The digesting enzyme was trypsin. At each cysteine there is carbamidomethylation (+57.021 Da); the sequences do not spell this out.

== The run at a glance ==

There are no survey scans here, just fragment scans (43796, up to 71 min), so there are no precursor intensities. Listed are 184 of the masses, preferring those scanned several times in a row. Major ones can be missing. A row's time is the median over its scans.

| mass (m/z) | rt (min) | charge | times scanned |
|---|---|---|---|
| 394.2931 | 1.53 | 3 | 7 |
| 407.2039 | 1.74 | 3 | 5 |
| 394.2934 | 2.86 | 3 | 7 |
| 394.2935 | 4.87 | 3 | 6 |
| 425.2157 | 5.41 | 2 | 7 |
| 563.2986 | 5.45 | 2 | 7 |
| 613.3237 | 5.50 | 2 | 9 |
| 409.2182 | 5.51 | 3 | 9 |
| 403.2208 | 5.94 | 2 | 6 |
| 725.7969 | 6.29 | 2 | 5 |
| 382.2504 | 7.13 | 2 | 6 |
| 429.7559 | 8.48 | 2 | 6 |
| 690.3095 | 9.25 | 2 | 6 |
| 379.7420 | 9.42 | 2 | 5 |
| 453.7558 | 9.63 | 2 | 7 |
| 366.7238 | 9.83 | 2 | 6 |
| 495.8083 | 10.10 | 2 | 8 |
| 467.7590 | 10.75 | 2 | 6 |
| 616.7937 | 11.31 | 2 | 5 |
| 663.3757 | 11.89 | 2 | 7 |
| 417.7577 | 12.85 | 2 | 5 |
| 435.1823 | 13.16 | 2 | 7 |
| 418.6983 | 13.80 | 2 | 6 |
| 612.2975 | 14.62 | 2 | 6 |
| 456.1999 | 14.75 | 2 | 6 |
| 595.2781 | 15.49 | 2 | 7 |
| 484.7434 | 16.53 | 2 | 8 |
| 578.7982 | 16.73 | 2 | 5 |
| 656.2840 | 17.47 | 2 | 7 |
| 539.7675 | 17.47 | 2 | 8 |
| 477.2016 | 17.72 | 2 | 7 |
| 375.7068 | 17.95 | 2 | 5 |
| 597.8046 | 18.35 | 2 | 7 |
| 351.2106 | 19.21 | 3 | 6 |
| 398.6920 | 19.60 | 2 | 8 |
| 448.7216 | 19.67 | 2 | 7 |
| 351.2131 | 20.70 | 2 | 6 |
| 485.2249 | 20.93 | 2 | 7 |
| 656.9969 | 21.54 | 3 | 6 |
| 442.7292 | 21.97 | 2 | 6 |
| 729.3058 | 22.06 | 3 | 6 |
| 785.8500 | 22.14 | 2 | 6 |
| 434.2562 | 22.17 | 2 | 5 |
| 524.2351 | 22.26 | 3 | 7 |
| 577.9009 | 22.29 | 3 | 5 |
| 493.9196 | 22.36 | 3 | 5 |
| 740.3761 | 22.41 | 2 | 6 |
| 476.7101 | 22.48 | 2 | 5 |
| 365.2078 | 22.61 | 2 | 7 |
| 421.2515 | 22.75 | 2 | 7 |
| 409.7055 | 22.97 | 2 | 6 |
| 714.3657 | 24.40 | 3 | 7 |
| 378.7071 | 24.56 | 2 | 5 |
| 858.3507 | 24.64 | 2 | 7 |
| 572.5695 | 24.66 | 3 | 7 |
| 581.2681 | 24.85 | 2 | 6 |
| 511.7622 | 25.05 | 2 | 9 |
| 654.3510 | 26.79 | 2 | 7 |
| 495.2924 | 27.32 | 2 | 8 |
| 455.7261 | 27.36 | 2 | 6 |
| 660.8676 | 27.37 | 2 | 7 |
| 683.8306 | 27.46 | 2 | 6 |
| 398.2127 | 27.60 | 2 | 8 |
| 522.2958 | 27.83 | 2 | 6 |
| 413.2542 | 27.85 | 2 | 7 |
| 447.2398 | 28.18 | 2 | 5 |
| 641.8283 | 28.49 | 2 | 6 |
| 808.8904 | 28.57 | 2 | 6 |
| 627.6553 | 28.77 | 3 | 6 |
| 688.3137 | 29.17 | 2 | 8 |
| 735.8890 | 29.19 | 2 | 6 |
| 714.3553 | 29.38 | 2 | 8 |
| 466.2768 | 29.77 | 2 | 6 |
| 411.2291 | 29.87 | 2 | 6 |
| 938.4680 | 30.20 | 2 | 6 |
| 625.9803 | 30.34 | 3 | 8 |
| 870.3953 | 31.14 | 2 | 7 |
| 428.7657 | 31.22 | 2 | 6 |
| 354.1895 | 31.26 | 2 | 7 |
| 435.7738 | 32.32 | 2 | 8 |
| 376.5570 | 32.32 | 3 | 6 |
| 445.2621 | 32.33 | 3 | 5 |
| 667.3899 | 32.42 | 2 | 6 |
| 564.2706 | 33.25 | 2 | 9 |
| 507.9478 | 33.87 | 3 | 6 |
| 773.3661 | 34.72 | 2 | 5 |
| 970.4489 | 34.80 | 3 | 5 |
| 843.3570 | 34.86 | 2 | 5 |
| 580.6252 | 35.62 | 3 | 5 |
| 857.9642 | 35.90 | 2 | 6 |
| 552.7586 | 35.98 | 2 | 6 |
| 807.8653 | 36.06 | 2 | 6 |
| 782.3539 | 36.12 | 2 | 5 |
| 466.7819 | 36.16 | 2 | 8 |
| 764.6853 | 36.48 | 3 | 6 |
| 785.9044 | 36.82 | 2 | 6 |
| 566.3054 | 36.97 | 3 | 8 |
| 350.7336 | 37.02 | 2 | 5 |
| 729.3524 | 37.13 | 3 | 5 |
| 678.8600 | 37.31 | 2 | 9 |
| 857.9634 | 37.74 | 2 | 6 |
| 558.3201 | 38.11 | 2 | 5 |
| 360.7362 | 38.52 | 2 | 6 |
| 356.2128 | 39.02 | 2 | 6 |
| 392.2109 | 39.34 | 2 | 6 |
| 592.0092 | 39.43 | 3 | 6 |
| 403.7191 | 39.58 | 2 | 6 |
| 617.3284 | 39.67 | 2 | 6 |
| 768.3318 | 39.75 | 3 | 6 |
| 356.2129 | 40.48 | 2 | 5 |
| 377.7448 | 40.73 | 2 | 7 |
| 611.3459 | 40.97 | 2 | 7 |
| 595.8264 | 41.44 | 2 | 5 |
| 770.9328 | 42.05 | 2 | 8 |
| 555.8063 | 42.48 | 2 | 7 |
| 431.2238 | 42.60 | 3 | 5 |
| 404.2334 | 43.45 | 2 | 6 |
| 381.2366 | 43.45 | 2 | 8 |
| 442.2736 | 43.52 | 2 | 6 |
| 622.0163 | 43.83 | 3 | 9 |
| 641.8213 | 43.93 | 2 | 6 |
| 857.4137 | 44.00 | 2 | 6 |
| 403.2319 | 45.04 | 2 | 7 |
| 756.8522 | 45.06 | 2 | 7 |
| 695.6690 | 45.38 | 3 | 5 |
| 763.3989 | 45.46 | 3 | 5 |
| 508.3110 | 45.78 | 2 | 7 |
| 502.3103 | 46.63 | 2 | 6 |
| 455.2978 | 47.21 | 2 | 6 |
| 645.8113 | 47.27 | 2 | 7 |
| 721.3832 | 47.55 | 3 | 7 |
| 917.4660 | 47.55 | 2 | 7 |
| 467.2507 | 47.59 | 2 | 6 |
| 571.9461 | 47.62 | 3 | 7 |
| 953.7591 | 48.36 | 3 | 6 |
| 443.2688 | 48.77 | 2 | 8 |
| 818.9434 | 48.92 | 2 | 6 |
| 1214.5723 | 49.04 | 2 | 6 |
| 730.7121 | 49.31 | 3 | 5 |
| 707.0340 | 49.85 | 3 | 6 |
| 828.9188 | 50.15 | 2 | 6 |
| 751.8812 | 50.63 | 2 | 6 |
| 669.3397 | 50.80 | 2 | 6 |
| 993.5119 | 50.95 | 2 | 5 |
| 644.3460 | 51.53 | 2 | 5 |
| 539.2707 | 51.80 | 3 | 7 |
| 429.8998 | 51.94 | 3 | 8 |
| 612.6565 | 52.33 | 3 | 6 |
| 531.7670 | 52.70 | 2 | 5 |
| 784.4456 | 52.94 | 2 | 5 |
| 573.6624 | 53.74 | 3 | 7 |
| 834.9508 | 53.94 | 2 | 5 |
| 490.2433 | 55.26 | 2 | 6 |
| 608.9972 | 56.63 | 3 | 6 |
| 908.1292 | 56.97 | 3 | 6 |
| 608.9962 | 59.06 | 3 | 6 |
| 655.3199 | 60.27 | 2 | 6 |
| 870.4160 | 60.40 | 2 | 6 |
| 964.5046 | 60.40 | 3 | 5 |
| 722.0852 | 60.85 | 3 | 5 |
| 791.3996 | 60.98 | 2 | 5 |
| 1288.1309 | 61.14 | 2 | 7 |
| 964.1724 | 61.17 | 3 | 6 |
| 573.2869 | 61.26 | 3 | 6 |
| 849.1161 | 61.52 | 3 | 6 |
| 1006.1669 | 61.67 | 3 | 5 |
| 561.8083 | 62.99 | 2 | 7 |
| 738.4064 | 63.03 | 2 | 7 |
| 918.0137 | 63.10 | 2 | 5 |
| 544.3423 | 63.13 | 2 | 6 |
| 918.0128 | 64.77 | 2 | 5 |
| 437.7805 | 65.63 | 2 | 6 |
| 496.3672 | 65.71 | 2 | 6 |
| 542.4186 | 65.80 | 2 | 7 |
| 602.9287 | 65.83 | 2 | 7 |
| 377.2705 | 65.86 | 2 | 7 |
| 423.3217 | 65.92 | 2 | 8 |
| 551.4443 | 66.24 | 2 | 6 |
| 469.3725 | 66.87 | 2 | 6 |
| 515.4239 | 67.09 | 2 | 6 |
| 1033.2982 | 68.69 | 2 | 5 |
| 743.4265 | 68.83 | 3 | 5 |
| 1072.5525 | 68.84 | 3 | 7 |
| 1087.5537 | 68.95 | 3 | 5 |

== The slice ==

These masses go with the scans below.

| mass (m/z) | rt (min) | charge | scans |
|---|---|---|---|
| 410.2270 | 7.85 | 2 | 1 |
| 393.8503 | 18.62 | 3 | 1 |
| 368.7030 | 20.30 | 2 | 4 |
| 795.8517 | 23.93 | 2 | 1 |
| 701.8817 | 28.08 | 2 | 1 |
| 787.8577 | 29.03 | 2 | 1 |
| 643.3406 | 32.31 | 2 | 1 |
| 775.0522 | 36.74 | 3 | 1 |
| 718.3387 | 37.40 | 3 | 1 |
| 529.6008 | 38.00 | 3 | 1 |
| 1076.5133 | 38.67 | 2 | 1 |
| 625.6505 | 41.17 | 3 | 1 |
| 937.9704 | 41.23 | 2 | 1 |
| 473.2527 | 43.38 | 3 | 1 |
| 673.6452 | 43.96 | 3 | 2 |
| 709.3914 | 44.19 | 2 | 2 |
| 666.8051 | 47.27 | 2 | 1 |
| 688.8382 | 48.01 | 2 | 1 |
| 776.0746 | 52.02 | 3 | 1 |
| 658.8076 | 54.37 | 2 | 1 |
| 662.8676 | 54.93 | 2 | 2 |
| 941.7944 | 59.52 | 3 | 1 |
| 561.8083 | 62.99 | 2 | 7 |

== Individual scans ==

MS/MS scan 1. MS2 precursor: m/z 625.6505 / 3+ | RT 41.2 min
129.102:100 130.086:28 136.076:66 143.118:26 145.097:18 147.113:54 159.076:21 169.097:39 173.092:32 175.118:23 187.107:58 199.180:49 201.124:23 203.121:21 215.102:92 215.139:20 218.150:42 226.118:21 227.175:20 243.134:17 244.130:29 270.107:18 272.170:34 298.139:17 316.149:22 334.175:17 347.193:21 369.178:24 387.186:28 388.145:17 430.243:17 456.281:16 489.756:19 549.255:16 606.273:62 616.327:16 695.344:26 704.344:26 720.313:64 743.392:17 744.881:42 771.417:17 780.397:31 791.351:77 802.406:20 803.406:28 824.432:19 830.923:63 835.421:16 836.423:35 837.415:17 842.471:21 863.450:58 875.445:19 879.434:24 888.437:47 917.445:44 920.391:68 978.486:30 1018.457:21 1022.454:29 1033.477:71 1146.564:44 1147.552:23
Best hit: VDTAVDKLLEANGSDEAK [secure]
Peaks accounted for: y1+ 147.11 | y2+ 218.15 | y3+ 347.19 | y5+ 549.26 | y6+ 606.27 | y7+ 720.31 | y8+ 791.35 | y9+ 920.39 | y10+ 1033.48 | y11+ 1146.56 | y13++ 695.34 | y14++ 744.88 | y15++ 780.40 | y16++ 830.92 | y17++ 888.44 | b2+ 215.10 | b3+ 316.15 | b4+ 387.19 | b8+ 842.47 | y1-H2O+ 129.10 | y1-NH3+ 130.09 | y2-NH3+ 201.12 | y17-H2O++ 879.43 | b3-H2O+ 298.14 | b4-H2O+ 369.18 | a2+ 187.11 | internal TA-CO 145.10 | internal TA 173.09 | internal LL-CO 199.18 | internal LE-CO 215.14 | internal LL 227.18 | internal LE 243.13 | internal DK 244.13 | internal VDKL 456.28

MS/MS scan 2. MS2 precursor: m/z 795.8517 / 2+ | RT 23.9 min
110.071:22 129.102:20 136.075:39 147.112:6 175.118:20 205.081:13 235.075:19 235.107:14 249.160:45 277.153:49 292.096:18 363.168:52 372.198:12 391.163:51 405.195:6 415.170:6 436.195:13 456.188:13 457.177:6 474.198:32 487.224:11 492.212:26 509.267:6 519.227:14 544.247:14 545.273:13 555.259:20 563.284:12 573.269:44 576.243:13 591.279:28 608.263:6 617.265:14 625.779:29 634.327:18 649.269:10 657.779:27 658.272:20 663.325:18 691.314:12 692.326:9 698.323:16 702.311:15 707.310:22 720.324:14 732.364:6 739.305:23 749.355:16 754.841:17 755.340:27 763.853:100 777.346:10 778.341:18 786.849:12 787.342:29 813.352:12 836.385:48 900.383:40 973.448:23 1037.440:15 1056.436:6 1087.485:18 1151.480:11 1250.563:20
Best hit: IYYNHSDYVGGM[Oxidation]R [secure]
Peaks accounted for: y1+ 175.12 | y4+ 436.20 | y6+ 698.32 | y7+ 813.35 | y8+ 900.38 | y9+ 1037.44 | y9++ 519.23 | y10+ 1151.48 | y10++ 576.24 | y11++ 657.78 | y12++ 739.31 | b2+ 277.15 | b5+ 691.31 | b6+ 778.34 | b8+ 1056.44 | y4-CH4SO+ 372.20 | y6-CH4SO+ 634.33 | y7-CH4SO+ 749.36 | y8-CH4SO+ 836.39 | y9-CH4SO+ 973.45 | y9-CH4SO++ 487.22 | y10-CH4SO+ 1087.49 | y10-CH4SO++ 544.25 | y11-CH4SO++ 625.78 | y11-NH3++ 649.27 | y12-CH4SO++ 707.31 | a2+ 249.16 | a5+ 663.33 | parent-CH4SO++ 763.85 | parent-H2O++ 786.85 | parent-NH3++ 787.34 | internal YNH 415.17 | Imm-H 110.07 | Imm-Y 136.08

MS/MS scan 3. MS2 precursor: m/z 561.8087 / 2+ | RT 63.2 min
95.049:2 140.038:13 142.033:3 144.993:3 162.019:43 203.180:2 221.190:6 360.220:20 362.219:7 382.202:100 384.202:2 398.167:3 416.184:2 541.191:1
Best hit: unidentified

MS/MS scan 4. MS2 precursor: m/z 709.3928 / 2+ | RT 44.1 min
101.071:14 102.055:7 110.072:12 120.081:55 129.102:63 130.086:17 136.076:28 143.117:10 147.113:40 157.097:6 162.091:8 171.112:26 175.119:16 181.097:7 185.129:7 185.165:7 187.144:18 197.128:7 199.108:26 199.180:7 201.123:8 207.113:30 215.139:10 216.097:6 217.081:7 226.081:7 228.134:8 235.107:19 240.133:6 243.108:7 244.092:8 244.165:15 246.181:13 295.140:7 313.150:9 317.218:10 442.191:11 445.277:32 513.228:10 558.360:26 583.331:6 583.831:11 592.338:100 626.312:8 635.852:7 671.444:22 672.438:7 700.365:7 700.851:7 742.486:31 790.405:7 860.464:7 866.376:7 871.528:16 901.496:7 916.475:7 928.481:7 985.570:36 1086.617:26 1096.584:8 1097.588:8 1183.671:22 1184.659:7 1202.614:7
Best hit: FSPTNEALIGAAVK [probable]
Peaks accounted for: y1+ 147.11 | y2+ 246.18 | y3+ 317.22 | y5+ 445.28 | y6+ 558.36 | y7+ 671.44 | y8+ 742.49 | y9+ 871.53 | y10+ 985.57 | y11+ 1086.62 | y12+ 1183.67 | y12++ 592.34 | y13++ 635.85 | b2+ 235.11 | y1-H2O+ 129.10 | y1-NH3+ 130.09 | y12-H2O++ 583.33 | y12-NH3++ 583.83 | a2+ 207.11 | internal IG-CO 143.12 | internal IG 171.11 | internal PT-H2O 181.10 | internal AL 185.13 | internal PT 199.11 | internal TN 216.10 | internal NE-H2O 226.08 | internal NE 244.09 | internal PTN-H2O 295.14 | internal PTN 313.15 | internal PTNE 442.19 | internal PTNEA 513.23 | internal PTNEAL 626.31 | Imm-E 102.06 | Imm-F 120.08

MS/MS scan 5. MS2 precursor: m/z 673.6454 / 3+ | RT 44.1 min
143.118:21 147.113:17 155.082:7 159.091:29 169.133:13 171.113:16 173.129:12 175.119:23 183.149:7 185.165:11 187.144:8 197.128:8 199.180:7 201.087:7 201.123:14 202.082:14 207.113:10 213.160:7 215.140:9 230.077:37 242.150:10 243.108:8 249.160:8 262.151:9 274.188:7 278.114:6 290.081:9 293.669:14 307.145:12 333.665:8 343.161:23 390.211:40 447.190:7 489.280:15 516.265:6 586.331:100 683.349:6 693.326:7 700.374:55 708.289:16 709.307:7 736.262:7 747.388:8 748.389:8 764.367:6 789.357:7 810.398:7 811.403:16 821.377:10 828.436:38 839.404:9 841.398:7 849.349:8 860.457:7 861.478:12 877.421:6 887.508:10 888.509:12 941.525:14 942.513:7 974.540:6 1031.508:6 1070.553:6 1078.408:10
Best hit: NDIGPYECEIQNPVGASR [secure]
Peaks accounted for: y1+ 175.12 | y2+ 262.15 | y4+ 390.21 | y5+ 489.28 | y6+ 586.33 | y6++ 293.67 | y7+ 700.37 | y8+ 828.44 | y9+ 941.53 | y10+ 1070.55 | b2+ 230.08 | b3+ 343.16 | b9+ 1078.41 | y7-NH3+ 683.35 | y8-NH3+ 811.40 | a2+ 202.08 | internal IG-CO 143.12 | internal GP 155.08 | internal PV-CO 169.13 | internal IG 171.11 | internal PV 197.13 | internal IQ 242.15 | internal QN 243.11 | internal EC 290.08 | internal GPYE 447.19

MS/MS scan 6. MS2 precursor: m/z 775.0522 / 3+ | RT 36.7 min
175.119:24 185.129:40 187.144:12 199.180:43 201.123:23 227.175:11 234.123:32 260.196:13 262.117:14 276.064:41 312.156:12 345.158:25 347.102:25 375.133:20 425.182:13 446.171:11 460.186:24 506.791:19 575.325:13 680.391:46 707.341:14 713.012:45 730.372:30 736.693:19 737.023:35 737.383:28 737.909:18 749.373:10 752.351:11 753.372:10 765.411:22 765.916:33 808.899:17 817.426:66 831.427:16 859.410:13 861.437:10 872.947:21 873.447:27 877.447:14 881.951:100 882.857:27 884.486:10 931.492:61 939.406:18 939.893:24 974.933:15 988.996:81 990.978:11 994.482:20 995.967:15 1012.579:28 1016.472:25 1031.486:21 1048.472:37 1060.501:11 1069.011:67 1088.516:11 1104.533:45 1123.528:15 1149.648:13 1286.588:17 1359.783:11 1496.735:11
Best hit: IACDVECNPLHGPRAEELIK isolated at M+2 [secure]
Peaks accounted for: y2+ 260.20 | y3++ 187.14 | y9+ 1012.58 | y9++ 506.79 | y10+ 1149.65 | y10++ 575.33 | y12+ 1359.78 | y12++ 680.39 | y14++ 817.43 | y15++ 881.95 | y16++ 931.49 | y17++ 989.00 | y18++ 1069.01 | y18+++ 713.01 | y19++ 1104.53 | y19+++ 736.69 | b2+ 185.13 | b3+ 345.16 | b4+ 460.19 | b17++ 974.93 | b18++ 1031.49 | y15-H2O++ 872.95 | y15-NH3++ 873.45 | y18-NH3++ 1060.50 | internal LI-CO 199.18 | internal LI 227.18 | internal CD 276.06 | internal ACD 347.10 | internal CDV 375.13 | internal ACDV 446.17 | y19+++ isotope 737.02

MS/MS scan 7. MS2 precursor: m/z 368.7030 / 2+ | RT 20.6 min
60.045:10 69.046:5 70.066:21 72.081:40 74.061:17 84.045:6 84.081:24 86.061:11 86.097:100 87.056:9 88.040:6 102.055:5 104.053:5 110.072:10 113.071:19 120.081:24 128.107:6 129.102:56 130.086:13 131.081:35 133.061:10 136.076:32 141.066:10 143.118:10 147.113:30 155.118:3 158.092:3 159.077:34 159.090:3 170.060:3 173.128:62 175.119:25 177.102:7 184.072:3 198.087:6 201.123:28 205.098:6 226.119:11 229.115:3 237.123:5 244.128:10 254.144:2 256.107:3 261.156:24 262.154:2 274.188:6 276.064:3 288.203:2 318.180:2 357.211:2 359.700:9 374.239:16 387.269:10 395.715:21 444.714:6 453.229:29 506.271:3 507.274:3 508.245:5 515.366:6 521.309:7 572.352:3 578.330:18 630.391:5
Best hit: GTGFINK [probable]
Peaks accounted for: y1+ 147.11 | y2+ 261.16 | y3+ 374.24 | y4+ 521.31 | y5+ 578.33 | b2+ 159.08 | y1-H2O+ 129.10 | y1-NH3+ 130.09 | y2-NH3+ 244.13 | y3-NH3+ 357.21 | b2-H2O+ 141.07 | b3-H2O+ 198.09 | a2+ 131.08 | parent-H2O++ 359.70 | internal GFI 318.18 | Imm-T 74.06 | Imm-K-NH3 84.08 | Imm-L/I 86.10 | Imm-N 87.06 | Imm-F 120.08

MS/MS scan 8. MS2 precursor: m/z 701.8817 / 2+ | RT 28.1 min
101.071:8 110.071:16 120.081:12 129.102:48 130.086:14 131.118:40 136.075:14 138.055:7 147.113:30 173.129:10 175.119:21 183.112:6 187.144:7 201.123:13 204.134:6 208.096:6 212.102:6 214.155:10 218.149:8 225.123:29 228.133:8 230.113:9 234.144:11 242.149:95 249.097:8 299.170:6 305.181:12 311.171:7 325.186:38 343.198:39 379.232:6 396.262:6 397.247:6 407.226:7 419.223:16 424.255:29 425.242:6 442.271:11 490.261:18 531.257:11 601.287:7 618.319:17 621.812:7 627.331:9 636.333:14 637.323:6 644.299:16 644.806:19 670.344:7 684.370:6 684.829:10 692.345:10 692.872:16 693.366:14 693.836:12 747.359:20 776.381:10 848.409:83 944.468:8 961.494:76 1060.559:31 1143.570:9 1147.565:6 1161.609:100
Best hit: IQTVITEQANASK [secure]
Peaks accounted for: y1+ 147.11 | y2+ 234.14 | y3+ 305.18 | y4+ 419.22 | y5+ 490.26 | y6+ 618.32 | y7+ 747.36 | y8+ 848.41 | y9+ 961.49 | y10+ 1060.56 | y11+ 1161.61 | b2+ 242.15 | b3+ 343.20 | y1-H2O+ 129.10 | y1-NH3+ 130.09 | y6-NH3+ 601.29 | y9-NH3+ 944.47 | y12-H2O++ 636.33 | b2-NH3+ 225.12 | b3-H2O+ 325.19 | b4-H2O+ 424.26 | b4-NH3+ 425.24 | a2+ 214.16 | parent-H2O++ 692.87 | parent-NH3++ 693.37 | internal TV-CO 173.13 | internal TV-H2O 183.11 | internal TV 201.12 | internal QT-H2O 212.10 | internal QT 230.11 | Imm-Q 101.07

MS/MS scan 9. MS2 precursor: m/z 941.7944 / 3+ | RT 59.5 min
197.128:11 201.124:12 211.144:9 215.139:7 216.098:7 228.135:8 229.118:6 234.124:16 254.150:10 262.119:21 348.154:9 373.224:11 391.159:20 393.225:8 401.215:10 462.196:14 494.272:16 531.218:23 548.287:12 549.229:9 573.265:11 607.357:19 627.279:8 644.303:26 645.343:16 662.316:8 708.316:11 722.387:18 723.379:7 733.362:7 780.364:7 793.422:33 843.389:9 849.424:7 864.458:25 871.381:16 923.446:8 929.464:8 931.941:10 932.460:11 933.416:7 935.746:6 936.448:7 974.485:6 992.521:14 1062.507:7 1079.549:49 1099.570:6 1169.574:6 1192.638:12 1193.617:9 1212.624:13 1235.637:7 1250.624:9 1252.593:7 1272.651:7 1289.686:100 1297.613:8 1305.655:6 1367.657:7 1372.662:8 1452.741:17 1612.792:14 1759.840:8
Best hit: NFEASIPVGFFCYPISQAADITAFR isolated at M+2 [secure]
Peaks accounted for: y3+ 393.23 | y4+ 494.27 | y5+ 607.36 | y6+ 722.39 | y7+ 793.42 | y8+ 864.46 | y9+ 992.52 | y10+ 1079.55 | y11+ 1192.64 | y12+ 1289.69 | y12++ 645.34 | y13+ 1452.74 | y14+ 1612.79 | y15+ 1759.84 | b2+ 262.12 | b3+ 391.16 | b4+ 462.20 | b5+ 549.23 | b6+ 662.32 | b10+ 1062.51 | y12-NH3+ 1272.65 | b5-H2O+ 531.22 | b6-H2O+ 644.30 | a2+ 234.12 | internal PV 197.13 | internal SI 201.12 | internal IP 211.14 | internal IT 215.14 | internal SQ 216.10 | internal DI 229.12 | internal PVG 254.15 | internal FEA 348.15 | internal PVGFF 548.29 | internal PVGFFC 708.32

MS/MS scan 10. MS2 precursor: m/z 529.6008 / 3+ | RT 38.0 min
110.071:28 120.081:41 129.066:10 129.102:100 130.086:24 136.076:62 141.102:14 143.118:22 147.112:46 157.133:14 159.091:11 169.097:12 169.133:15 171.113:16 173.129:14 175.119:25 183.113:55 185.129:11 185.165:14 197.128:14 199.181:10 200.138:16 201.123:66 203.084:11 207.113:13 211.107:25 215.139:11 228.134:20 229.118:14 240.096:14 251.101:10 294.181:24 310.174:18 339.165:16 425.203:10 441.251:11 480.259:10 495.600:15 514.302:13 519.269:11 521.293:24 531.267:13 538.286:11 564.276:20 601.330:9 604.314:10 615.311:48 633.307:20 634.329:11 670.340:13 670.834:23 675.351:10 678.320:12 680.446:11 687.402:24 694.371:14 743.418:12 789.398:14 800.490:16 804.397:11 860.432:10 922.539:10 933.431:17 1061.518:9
Best hit: EVQPAKEEAYFFK isolated at M+1 [secure]
Peaks accounted for: y1+ 147.11 | y2+ 294.18 | y3+ 441.25 | y4+ 604.31 | y5+ 675.35 | y6+ 804.40 | y7+ 933.43 | y8+ 1061.52 | y8++ 531.27 | y10++ 615.31 | b2+ 229.12 | y1-H2O+ 129.10 | y1-NH3+ 130.09 | y11-H2O++ 670.34 | y11-NH3++ 670.83 | b2-H2O+ 211.11 | b3-H2O+ 339.17 | b10-H2O++ 564.28 | a2+ 201.12 | internal PA-CO 141.10 | internal PA 169.10 | internal AK 200.14 | internal VQ 228.13 | Imm-F 120.08 | Imm-Y 136.08

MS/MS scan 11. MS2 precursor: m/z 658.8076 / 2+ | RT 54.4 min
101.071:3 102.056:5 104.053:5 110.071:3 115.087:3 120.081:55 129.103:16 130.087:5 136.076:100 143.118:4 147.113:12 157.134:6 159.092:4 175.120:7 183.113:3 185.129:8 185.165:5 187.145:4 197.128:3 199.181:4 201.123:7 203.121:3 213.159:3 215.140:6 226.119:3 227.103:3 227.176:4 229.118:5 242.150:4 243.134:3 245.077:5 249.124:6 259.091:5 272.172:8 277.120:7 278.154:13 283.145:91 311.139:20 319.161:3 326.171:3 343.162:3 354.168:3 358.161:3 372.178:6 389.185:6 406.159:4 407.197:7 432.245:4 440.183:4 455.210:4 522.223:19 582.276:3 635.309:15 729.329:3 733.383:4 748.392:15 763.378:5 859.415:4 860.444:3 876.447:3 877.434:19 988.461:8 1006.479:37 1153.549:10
Best hit: YFEELIDEMK [secure]
Peaks accounted for: y1+ 147.11 | y2+ 278.15 | y3+ 407.20 | y4+ 522.22 | y5+ 635.31 | y6+ 748.39 | y7+ 877.43 | y8+ 1006.48 | y9+ 1153.55 | b2+ 311.14 | b3+ 440.18 | y1-H2O+ 129.10 | y1-NH3+ 130.09 | y3-H2O+ 389.19 | y8-H2O+ 988.46 | a2+ 283.15 | internal LI-CO 199.18 | internal ID-CO 201.12 | internal EL-CO 215.14 | internal LI 227.18 | internal ID 229.12 | internal EL 243.13 | internal DE 245.08 | internal FE-CO 249.12 | internal EE 259.09 | internal FE 277.12 | internal EEL-H2O 354.17 | internal IDE 358.16 | internal EEL 372.18 | internal FEE 406.16 | Imm-E 102.06 | Imm-M 104.05 | Imm-F 120.08 | Imm-Y 136.08

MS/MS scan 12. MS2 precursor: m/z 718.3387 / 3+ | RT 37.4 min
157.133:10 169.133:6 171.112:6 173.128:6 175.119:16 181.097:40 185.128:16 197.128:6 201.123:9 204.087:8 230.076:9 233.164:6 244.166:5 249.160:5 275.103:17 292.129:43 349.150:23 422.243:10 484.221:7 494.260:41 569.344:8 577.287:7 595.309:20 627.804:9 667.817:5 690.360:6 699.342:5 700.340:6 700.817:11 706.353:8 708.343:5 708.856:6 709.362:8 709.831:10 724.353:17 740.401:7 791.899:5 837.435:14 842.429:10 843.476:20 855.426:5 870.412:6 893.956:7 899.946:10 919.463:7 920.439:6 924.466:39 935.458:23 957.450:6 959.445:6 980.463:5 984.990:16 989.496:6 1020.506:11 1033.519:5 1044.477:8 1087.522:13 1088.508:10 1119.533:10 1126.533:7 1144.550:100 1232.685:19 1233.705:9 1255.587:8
Best hit: DNAAQKTEDFNTQLN[Deamidated]DSLK [uncertain]
Peaks accounted for: y5+ 577.29 | y6+ 690.36 | y8+ 919.46 | y9+ 1033.52 | b2+ 230.08

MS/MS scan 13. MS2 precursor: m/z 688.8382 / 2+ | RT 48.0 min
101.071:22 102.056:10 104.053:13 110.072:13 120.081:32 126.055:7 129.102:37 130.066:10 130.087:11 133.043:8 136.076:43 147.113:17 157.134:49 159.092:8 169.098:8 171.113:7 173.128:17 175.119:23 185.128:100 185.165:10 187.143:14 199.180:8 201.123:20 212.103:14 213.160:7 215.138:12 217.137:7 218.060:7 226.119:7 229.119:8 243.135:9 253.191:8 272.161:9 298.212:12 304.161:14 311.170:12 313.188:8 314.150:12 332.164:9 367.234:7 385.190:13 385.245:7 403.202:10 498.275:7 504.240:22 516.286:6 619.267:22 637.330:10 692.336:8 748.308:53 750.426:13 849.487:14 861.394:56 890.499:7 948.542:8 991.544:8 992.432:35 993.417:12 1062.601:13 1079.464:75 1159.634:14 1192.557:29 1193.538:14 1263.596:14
Best hit: IALSMIEDAEER [secure]
Peaks accounted for: y1+ 175.12 | y2+ 304.16 | y4+ 504.24 | y5+ 619.27 | y6+ 748.31 | y7+ 861.39 | y8+ 992.43 | y9+ 1079.46 | y10+ 1192.56 | y11+ 1263.60 | b2+ 185.13 | b3+ 298.21 | b4+ 385.25 | b5+ 516.29 | b4-H2O+ 367.23 | b5-H2O+ 498.28 | a2+ 157.13 | internal LS-CO 173.13 | internal LS 201.12 | internal IE-CO 215.14 | internal IE 243.14 | internal ALS 272.16 | internal LSM-H2O 314.15 | internal LSM 332.16 | internal ALSM 403.20 | Imm-E 102.06 | Imm-M 104.05

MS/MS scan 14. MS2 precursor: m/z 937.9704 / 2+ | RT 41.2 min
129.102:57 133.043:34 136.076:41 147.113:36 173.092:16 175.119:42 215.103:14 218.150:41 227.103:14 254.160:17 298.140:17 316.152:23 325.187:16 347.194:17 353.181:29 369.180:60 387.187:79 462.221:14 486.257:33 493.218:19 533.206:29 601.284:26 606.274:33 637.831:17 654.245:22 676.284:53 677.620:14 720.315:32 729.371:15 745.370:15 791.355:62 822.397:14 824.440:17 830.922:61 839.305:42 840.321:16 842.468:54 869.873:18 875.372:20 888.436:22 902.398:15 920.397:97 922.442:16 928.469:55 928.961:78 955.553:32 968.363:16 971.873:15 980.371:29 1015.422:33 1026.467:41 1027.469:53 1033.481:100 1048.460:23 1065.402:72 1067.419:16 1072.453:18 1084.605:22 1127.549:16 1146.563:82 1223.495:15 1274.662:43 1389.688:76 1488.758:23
Same neutral mass as scan 1, in a different charge state and at about the same time. Recurring here: scan 1's y6+, y7+, y8+, y9+, y10+, y11+, y16++ and y17++.
Best hit: VDTAVDKLLEANGSDEAK [secure]
Peaks accounted for: y1+ 147.11 | y2+ 218.15 | y3+ 347.19 | y4+ 462.22 | y6+ 606.27 | y7+ 720.32 | y8+ 791.36 | y9+ 920.40 | y10+ 1033.48 | y11+ 1146.56 | y12+ 1274.66 | y12++ 637.83 | y13+ 1389.69 | y14+ 1488.76 | y16++ 830.92 | y17++ 888.44 | b2+ 215.10 | b3+ 316.15 | b4+ 387.19 | b5+ 486.26 | b6+ 601.28 | b7+ 729.37 | b8+ 842.47 | b9+ 955.55 | b10+ 1084.61 | y1-H2O+ 129.10 | y9-H2O+ 902.40 | b3-H2O+ 298.14 | b4-H2O+ 369.18 | b8-H2O+ 824.44 | parent-H2O++ 928.96 | internal TA 173.09

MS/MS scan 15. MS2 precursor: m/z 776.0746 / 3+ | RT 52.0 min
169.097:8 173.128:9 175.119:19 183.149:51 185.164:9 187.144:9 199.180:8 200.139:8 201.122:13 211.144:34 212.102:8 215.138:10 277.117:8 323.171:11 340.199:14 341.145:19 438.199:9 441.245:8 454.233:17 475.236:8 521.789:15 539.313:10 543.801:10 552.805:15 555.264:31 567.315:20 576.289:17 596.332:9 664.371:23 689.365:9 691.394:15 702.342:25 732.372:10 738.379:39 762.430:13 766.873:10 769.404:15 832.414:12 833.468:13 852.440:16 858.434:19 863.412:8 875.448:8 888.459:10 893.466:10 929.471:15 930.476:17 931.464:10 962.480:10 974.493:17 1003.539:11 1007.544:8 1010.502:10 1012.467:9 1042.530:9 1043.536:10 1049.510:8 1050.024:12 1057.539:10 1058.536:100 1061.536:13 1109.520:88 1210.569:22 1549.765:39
Best hit: LPPAGDILPNKTPCYITGWGR [secure]
Peaks accounted for: y1+ 175.12 | y4+ 475.24 | y5+ 576.29 | y6+ 689.37 | y7+ 852.44 | y8+ 1012.47 | y9+ 1109.52 | y9++ 555.26 | y10+ 1210.57 | y13+ 1549.77 | y15++ 888.46 | y17++ 974.49 | y19++ 1058.54 | y20+++ 738.38 | b2+ 211.14 | b7+ 664.37 | y13-NH3++ 766.87 | y19-NH3++ 1050.02 | a2+ 183.15 | internal PA 169.10 | internal IT-CO 187.14 | internal PN 212.10 | internal IT 215.14 | internal PPAG 323.17 | internal PNK 340.20 | internal PAGD 341.15 | internal PPAGD 438.20 | internal PNKT 441.25 | internal PAGDI 454.23 | internal PAGDIL 567.32

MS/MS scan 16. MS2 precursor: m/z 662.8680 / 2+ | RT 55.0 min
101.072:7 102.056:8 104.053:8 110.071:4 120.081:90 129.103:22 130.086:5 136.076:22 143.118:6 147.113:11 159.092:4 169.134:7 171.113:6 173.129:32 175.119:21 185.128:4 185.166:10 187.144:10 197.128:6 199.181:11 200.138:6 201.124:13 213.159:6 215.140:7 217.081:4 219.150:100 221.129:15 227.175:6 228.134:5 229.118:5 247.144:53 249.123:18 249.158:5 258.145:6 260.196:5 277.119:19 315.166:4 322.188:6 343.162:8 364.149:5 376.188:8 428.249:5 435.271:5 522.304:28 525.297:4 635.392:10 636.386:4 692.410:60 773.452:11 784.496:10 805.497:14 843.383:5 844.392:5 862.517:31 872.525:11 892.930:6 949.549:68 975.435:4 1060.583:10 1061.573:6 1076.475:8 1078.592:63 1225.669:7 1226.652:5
Best hit: VFESGLGISIFR [secure]
Peaks accounted for: y1+ 175.12 | y2+ 322.19 | y3+ 435.27 | y4+ 522.30 | y5+ 635.39 | y6+ 692.41 | y7+ 805.50 | y8+ 862.52 | y9+ 949.55 | y10+ 1078.59 | y11+ 1225.67 | b2+ 247.14 | b3+ 376.19 | y10-H2O+ 1060.58 | y10-NH3+ 1061.57 | a2+ 219.15 | internal GL-CO 143.12 | internal GL 171.11 | internal IS-CO 173.13 | internal IS 201.12 | internal ES 217.08 | internal GLG 228.13 | internal FE-CO 249.12 | internal SGL 258.15 | internal FE 277.12 | internal SGLG 315.17 | internal FES 364.15 | Imm-E 102.06 | Imm-F 120.08

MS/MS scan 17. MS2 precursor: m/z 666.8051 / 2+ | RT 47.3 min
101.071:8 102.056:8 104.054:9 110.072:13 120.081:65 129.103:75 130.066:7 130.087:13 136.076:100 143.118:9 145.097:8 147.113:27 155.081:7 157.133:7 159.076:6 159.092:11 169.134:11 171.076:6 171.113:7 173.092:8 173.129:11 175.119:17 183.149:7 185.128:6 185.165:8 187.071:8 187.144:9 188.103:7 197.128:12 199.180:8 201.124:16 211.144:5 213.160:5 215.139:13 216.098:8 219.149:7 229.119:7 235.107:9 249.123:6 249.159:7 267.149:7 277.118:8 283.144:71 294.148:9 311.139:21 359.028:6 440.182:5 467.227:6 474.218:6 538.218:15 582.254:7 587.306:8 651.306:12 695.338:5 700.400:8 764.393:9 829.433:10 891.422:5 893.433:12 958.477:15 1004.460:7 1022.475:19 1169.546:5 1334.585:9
Compared with scan 11, the neutral mass is about 16.00 Da heavier. The peaks in common include scan 11's b2+, b3+ and y1+. Shifted by that mass: scan 11's y2+ to 294.15, y4+ to 538.22, y5+ to 651.31, y6+ to 764.39, y7+ to 893.43.
Best hit: YFEELIDEM[Oxidation]K [secure]
Peaks accounted for: y1+ 147.11 | y2+ 294.15 | y4+ 538.22 | y5+ 651.31 | y6+ 764.39 | y7+ 893.43 | y8+ 1022.48 | y9+ 1169.55 | b2+ 311.14 | b3+ 440.18 | y1-H2O+ 129.10 | y1-NH3+ 130.09 | y2-NH3+ 277.12 | y4-CH4SO+ 474.22 | y5-CH4SO+ 587.31 | y7-CH4SO+ 829.43 | y8-CH4SO+ 958.48 | y8-H2O+ 1004.46 | a2+ 283.14 | internal ID-CO 201.12 | internal ID 229.12 | Imm-E 102.06 | Imm-M 104.05 | Imm-F 120.08 | Imm-Y 136.08

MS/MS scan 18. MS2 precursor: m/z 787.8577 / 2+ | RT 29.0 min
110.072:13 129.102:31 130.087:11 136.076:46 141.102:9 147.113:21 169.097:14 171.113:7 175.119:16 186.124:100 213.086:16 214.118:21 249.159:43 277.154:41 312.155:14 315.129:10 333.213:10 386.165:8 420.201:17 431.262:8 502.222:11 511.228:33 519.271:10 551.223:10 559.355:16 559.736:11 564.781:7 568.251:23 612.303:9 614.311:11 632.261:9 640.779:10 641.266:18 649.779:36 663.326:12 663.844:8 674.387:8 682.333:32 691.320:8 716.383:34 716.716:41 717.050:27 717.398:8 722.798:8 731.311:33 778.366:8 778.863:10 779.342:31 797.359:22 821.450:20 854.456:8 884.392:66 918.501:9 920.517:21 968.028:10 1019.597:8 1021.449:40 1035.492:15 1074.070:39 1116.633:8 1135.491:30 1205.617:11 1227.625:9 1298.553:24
Against scan 2, this peptide measures about 15.99 Da lighter. Recurring here: scan 2's b2+, b5+ and y1+. Shifted by that mass: that scan's y4+ to 420.20, y6+ to 682.33, y7+ to 797.36, y8+ to 884.39, y9+ to 1021.45.
Best hit: IYYNHSDYVGGMR [secure]
Peaks accounted for: y1+ 175.12 | y4+ 420.20 | y5+ 519.27 | y6+ 682.33 | y7+ 797.36 | y8+ 884.39 | y9+ 1021.45 | y9++ 511.23 | y10+ 1135.49 | y10++ 568.25 | y11+ 1298.55 | y11++ 649.78 | y12++ 731.31 | b2+ 277.15 | b5+ 691.32 | y9-H2O++ 502.22 | y10-NH3++ 559.74 | y11-H2O++ 640.78 | y11-NH3++ 641.27 | y12-NH3++ 722.80 | a2+ 249.16 | a5+ 663.33 | parent-NH3++ 779.34 | internal VGG 214.12 | Imm-H 110.07 | Imm-Y 136.08

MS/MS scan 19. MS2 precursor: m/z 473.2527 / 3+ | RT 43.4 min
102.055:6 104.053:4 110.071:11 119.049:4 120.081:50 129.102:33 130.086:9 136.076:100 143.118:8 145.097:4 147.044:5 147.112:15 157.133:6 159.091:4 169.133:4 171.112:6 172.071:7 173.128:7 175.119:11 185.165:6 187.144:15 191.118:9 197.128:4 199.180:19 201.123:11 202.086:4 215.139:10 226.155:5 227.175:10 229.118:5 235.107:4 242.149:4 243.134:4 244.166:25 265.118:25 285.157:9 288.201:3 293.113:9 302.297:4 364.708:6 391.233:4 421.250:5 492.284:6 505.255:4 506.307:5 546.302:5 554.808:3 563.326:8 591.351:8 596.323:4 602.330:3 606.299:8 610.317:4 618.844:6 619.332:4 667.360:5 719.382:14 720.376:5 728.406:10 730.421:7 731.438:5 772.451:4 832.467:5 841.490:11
Best hit: YENGILHVTFPK [secure]
Peaks accounted for: y1+ 147.11 | y2+ 244.17 | y3+ 391.23 | y4+ 492.28 | y5+ 591.35 | y6+ 728.41 | y6++ 364.71 | y7+ 841.49 | y7++ 421.25 | y9++ 506.31 | y10++ 563.33 | b2+ 293.11 | y1-H2O+ 129.10 | y1-NH3+ 130.09 | y2-H2O+ 226.16 | y10-NH3++ 554.81 | y11-H2O++ 618.84 | y11-NH3++ 619.33 | b9-H2O++ 505.26 | a2+ 265.12 | internal GI-CO 143.12 | internal GI 171.11 | internal NG 172.07 | internal VT-CO 173.13 | internal IL-CO 199.18 | internal VT 201.12 | internal IL 227.18 | internal NGI 285.16 | Imm-E 102.06 | Imm-H 110.07 | Imm-F 120.08 | Imm-Y 136.08

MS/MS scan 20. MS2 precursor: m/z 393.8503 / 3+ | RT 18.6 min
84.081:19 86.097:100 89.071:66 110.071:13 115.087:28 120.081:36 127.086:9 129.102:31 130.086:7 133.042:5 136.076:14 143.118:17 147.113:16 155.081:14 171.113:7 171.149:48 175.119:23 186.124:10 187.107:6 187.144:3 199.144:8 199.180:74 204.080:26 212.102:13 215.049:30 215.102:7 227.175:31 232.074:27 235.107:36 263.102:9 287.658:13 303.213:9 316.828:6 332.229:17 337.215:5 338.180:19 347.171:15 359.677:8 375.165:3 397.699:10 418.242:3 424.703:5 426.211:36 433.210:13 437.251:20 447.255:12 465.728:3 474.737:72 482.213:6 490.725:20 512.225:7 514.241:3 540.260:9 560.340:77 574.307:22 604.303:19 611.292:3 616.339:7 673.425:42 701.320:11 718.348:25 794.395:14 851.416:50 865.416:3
Best hit: ACPGGYHVYR [secure]
Peaks accounted for: y1+ 175.12 | y2+ 338.18 | y3+ 437.25 | y4+ 574.31 | y4++ 287.66 | y6+ 794.40 | y6++ 397.70 | y7+ 851.42 | y7++ 426.21 | y8++ 474.74 | y8+++ 316.83 | b2+ 232.07 | a2+ 204.08 | internal PGG 212.10 | internal PGGY 375.17 | internal PGGYH 512.23 | internal PGGYHV 611.29 | Imm-H 110.07 | Imm-C(cam) 133.04 | Imm-Y 136.08

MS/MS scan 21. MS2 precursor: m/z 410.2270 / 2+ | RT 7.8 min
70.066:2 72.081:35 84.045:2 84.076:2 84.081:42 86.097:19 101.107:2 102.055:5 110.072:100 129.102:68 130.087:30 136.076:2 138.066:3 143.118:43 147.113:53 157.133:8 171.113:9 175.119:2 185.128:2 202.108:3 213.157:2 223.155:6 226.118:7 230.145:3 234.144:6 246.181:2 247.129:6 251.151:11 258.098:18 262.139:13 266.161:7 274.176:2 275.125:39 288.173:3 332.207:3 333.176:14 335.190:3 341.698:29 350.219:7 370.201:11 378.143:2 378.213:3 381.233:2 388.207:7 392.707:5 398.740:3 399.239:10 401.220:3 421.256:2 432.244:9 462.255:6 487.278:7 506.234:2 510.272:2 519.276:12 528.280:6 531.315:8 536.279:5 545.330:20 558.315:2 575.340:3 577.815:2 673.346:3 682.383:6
Best hit: HHLVADK [secure]
Peaks accounted for: y1+ 147.11 | y2+ 262.14 | y3+ 333.18 | y4+ 432.24 | y5+ 545.33 | y6+ 682.38 | y6++ 341.70 | b2+ 275.13 | b3+ 388.21 | b4+ 487.28 | b5+ 558.32 | b6+ 673.35 | y1-H2O+ 129.10 | y1-NH3+ 130.09 | b3-H2O+ 370.20 | a2+ 247.13 | parent-H2O++ 401.22 | internal VA-CO 143.12 | internal VA 171.11 | internal HL-CO 223.16 | internal HL 251.15 | internal HLV 350.22 | internal HLVA 421.26 | Imm-V 72.08 | Imm-K-NH3 84.08 | Imm-L/I 86.10 | Imm-K 101.11 | Imm-H 110.07

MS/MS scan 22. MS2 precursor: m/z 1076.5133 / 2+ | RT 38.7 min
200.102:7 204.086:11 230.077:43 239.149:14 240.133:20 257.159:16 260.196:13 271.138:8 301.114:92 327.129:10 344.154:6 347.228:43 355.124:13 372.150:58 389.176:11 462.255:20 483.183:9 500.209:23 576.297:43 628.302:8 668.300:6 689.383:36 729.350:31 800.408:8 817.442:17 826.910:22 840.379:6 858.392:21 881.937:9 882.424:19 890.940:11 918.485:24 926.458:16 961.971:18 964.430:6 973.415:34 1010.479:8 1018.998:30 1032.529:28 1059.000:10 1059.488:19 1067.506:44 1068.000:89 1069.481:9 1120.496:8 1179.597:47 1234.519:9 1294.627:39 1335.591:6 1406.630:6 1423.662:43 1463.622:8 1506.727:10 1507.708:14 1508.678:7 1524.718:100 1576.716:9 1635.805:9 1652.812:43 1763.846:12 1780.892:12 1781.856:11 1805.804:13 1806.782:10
Best hit: DNAAQKTEDFNTQLNDSLK [secure]
Peaks accounted for: y2+ 260.20 | y3+ 347.23 | y4+ 462.26 | y5+ 576.30 | y6+ 689.38 | y7+ 817.44 | y8+ 918.49 | y9+ 1032.53 | y10+ 1179.60 | y11+ 1294.63 | y12+ 1423.66 | y13+ 1524.72 | y14+ 1652.81 | y14++ 826.91 | y15+ 1780.89 | y15++ 890.94 | y16++ 926.46 | y17++ 961.97 | y18++ 1019.00 | b2+ 230.08 | b3+ 301.11 | b4+ 372.15 | b5+ 500.21 | b6+ 628.30 | b7+ 729.35 | b8+ 858.39 | b9+ 973.42 | b10+ 1120.50 | b11+ 1234.52 | b12+ 1335.59 | b12++ 668.30 | b13+ 1463.62 | b14+ 1576.72 | b16+ 1805.80 | y7-NH3+ 800.41 | y12-NH3+ 1406.63 | y13-NH3+ 1507.71 | y14-NH3+ 1635.81 | y15-NH3+ 1763.85 | y15-H2O++ 881.94 | y15-NH3++ 882.42 | y18-NH3++ 1010.48 | b4-NH3+ 355.12 | b5-NH3+ 483.18 | b8-H2O+ 840.38 | a4+ 344.15 | parent-H2O++ 1067.51 | parent-NH3++ 1068.00 | internal AQ 200.10 | internal QK 257.16 | internal AAQ 271.14

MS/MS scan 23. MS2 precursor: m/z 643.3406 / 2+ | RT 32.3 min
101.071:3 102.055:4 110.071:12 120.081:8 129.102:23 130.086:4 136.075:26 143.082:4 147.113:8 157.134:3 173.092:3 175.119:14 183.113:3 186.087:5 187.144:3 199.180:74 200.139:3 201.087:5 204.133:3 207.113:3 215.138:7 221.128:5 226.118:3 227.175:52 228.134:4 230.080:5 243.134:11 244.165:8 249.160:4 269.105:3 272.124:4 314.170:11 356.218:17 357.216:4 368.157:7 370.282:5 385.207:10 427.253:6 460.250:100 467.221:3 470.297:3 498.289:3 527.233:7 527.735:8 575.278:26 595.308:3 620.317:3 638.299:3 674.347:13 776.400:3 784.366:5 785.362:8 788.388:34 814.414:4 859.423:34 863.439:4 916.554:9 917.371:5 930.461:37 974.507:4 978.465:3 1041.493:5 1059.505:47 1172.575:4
Best hit: ILEAANVDPSTR [secure]
Peaks accounted for: y1+ 175.12 | y4+ 460.25 | y5+ 575.28 | y6+ 674.35 | y7+ 788.39 | y8+ 859.42 | y9+ 930.46 | y10+ 1059.51 | y11+ 1172.58 | b2+ 227.18 | b3+ 356.22 | b4+ 427.25 | b5+ 498.29 | y10-H2O+ 1041.49 | b6-NH3+ 595.31 | a2+ 199.18 | a5+ 470.30 | internal AA 143.08 | internal EA-CO 173.09 | internal AN 186.09 | internal EA 201.09 | internal LE-CO 215.14 | internal LE 243.13 | internal EAA 272.12 | internal LEA 314.17 | internal LEAA 385.21 | Imm-E 102.06

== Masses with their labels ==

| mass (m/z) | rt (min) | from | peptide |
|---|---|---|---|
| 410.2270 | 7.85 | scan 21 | HHLVADK |
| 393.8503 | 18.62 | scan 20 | ACPGGYHVYR |
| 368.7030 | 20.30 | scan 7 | GTGFINK |
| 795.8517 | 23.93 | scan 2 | IYYNHSDYVGGM[Oxidation]R |
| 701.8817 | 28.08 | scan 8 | IQTVITEQANASK |
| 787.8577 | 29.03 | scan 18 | IYYNHSDYVGGMR |
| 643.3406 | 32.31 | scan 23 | ILEAANVDPSTR |
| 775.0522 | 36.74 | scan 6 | IACDVECNPLHGPRAEELIK isolated at M+2 |
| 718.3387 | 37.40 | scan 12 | DNAAQKTEDFNTQLN[Deamidated]DSLK (only a guess) |
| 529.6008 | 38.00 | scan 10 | EVQPAKEEAYFFK isolated at M+1 |
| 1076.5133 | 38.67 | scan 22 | DNAAQKTEDFNTQLNDSLK |
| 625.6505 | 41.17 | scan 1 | VDTAVDKLLEANGSDEAK |
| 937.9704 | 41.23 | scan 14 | VDTAVDKLLEANGSDEAK |
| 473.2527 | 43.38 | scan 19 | YENGILHVTFPK |
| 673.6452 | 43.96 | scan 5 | NDIGPYECEIQNPVGASR |
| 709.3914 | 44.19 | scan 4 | FSPTNEALIGAAVK |
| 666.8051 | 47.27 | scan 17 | YFEELIDEM[Oxidation]K |
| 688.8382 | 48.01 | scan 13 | IALSMIEDAEER |
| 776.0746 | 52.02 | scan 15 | LPPAGDILPNKTPCYITGWGR |
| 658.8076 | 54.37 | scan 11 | YFEELIDEMK |
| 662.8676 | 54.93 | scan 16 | VFESGLGISIFR |
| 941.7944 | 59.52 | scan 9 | NFEASIPVGFFCYPISQAADITAFR isolated at M+2 |
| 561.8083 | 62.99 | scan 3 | unknown |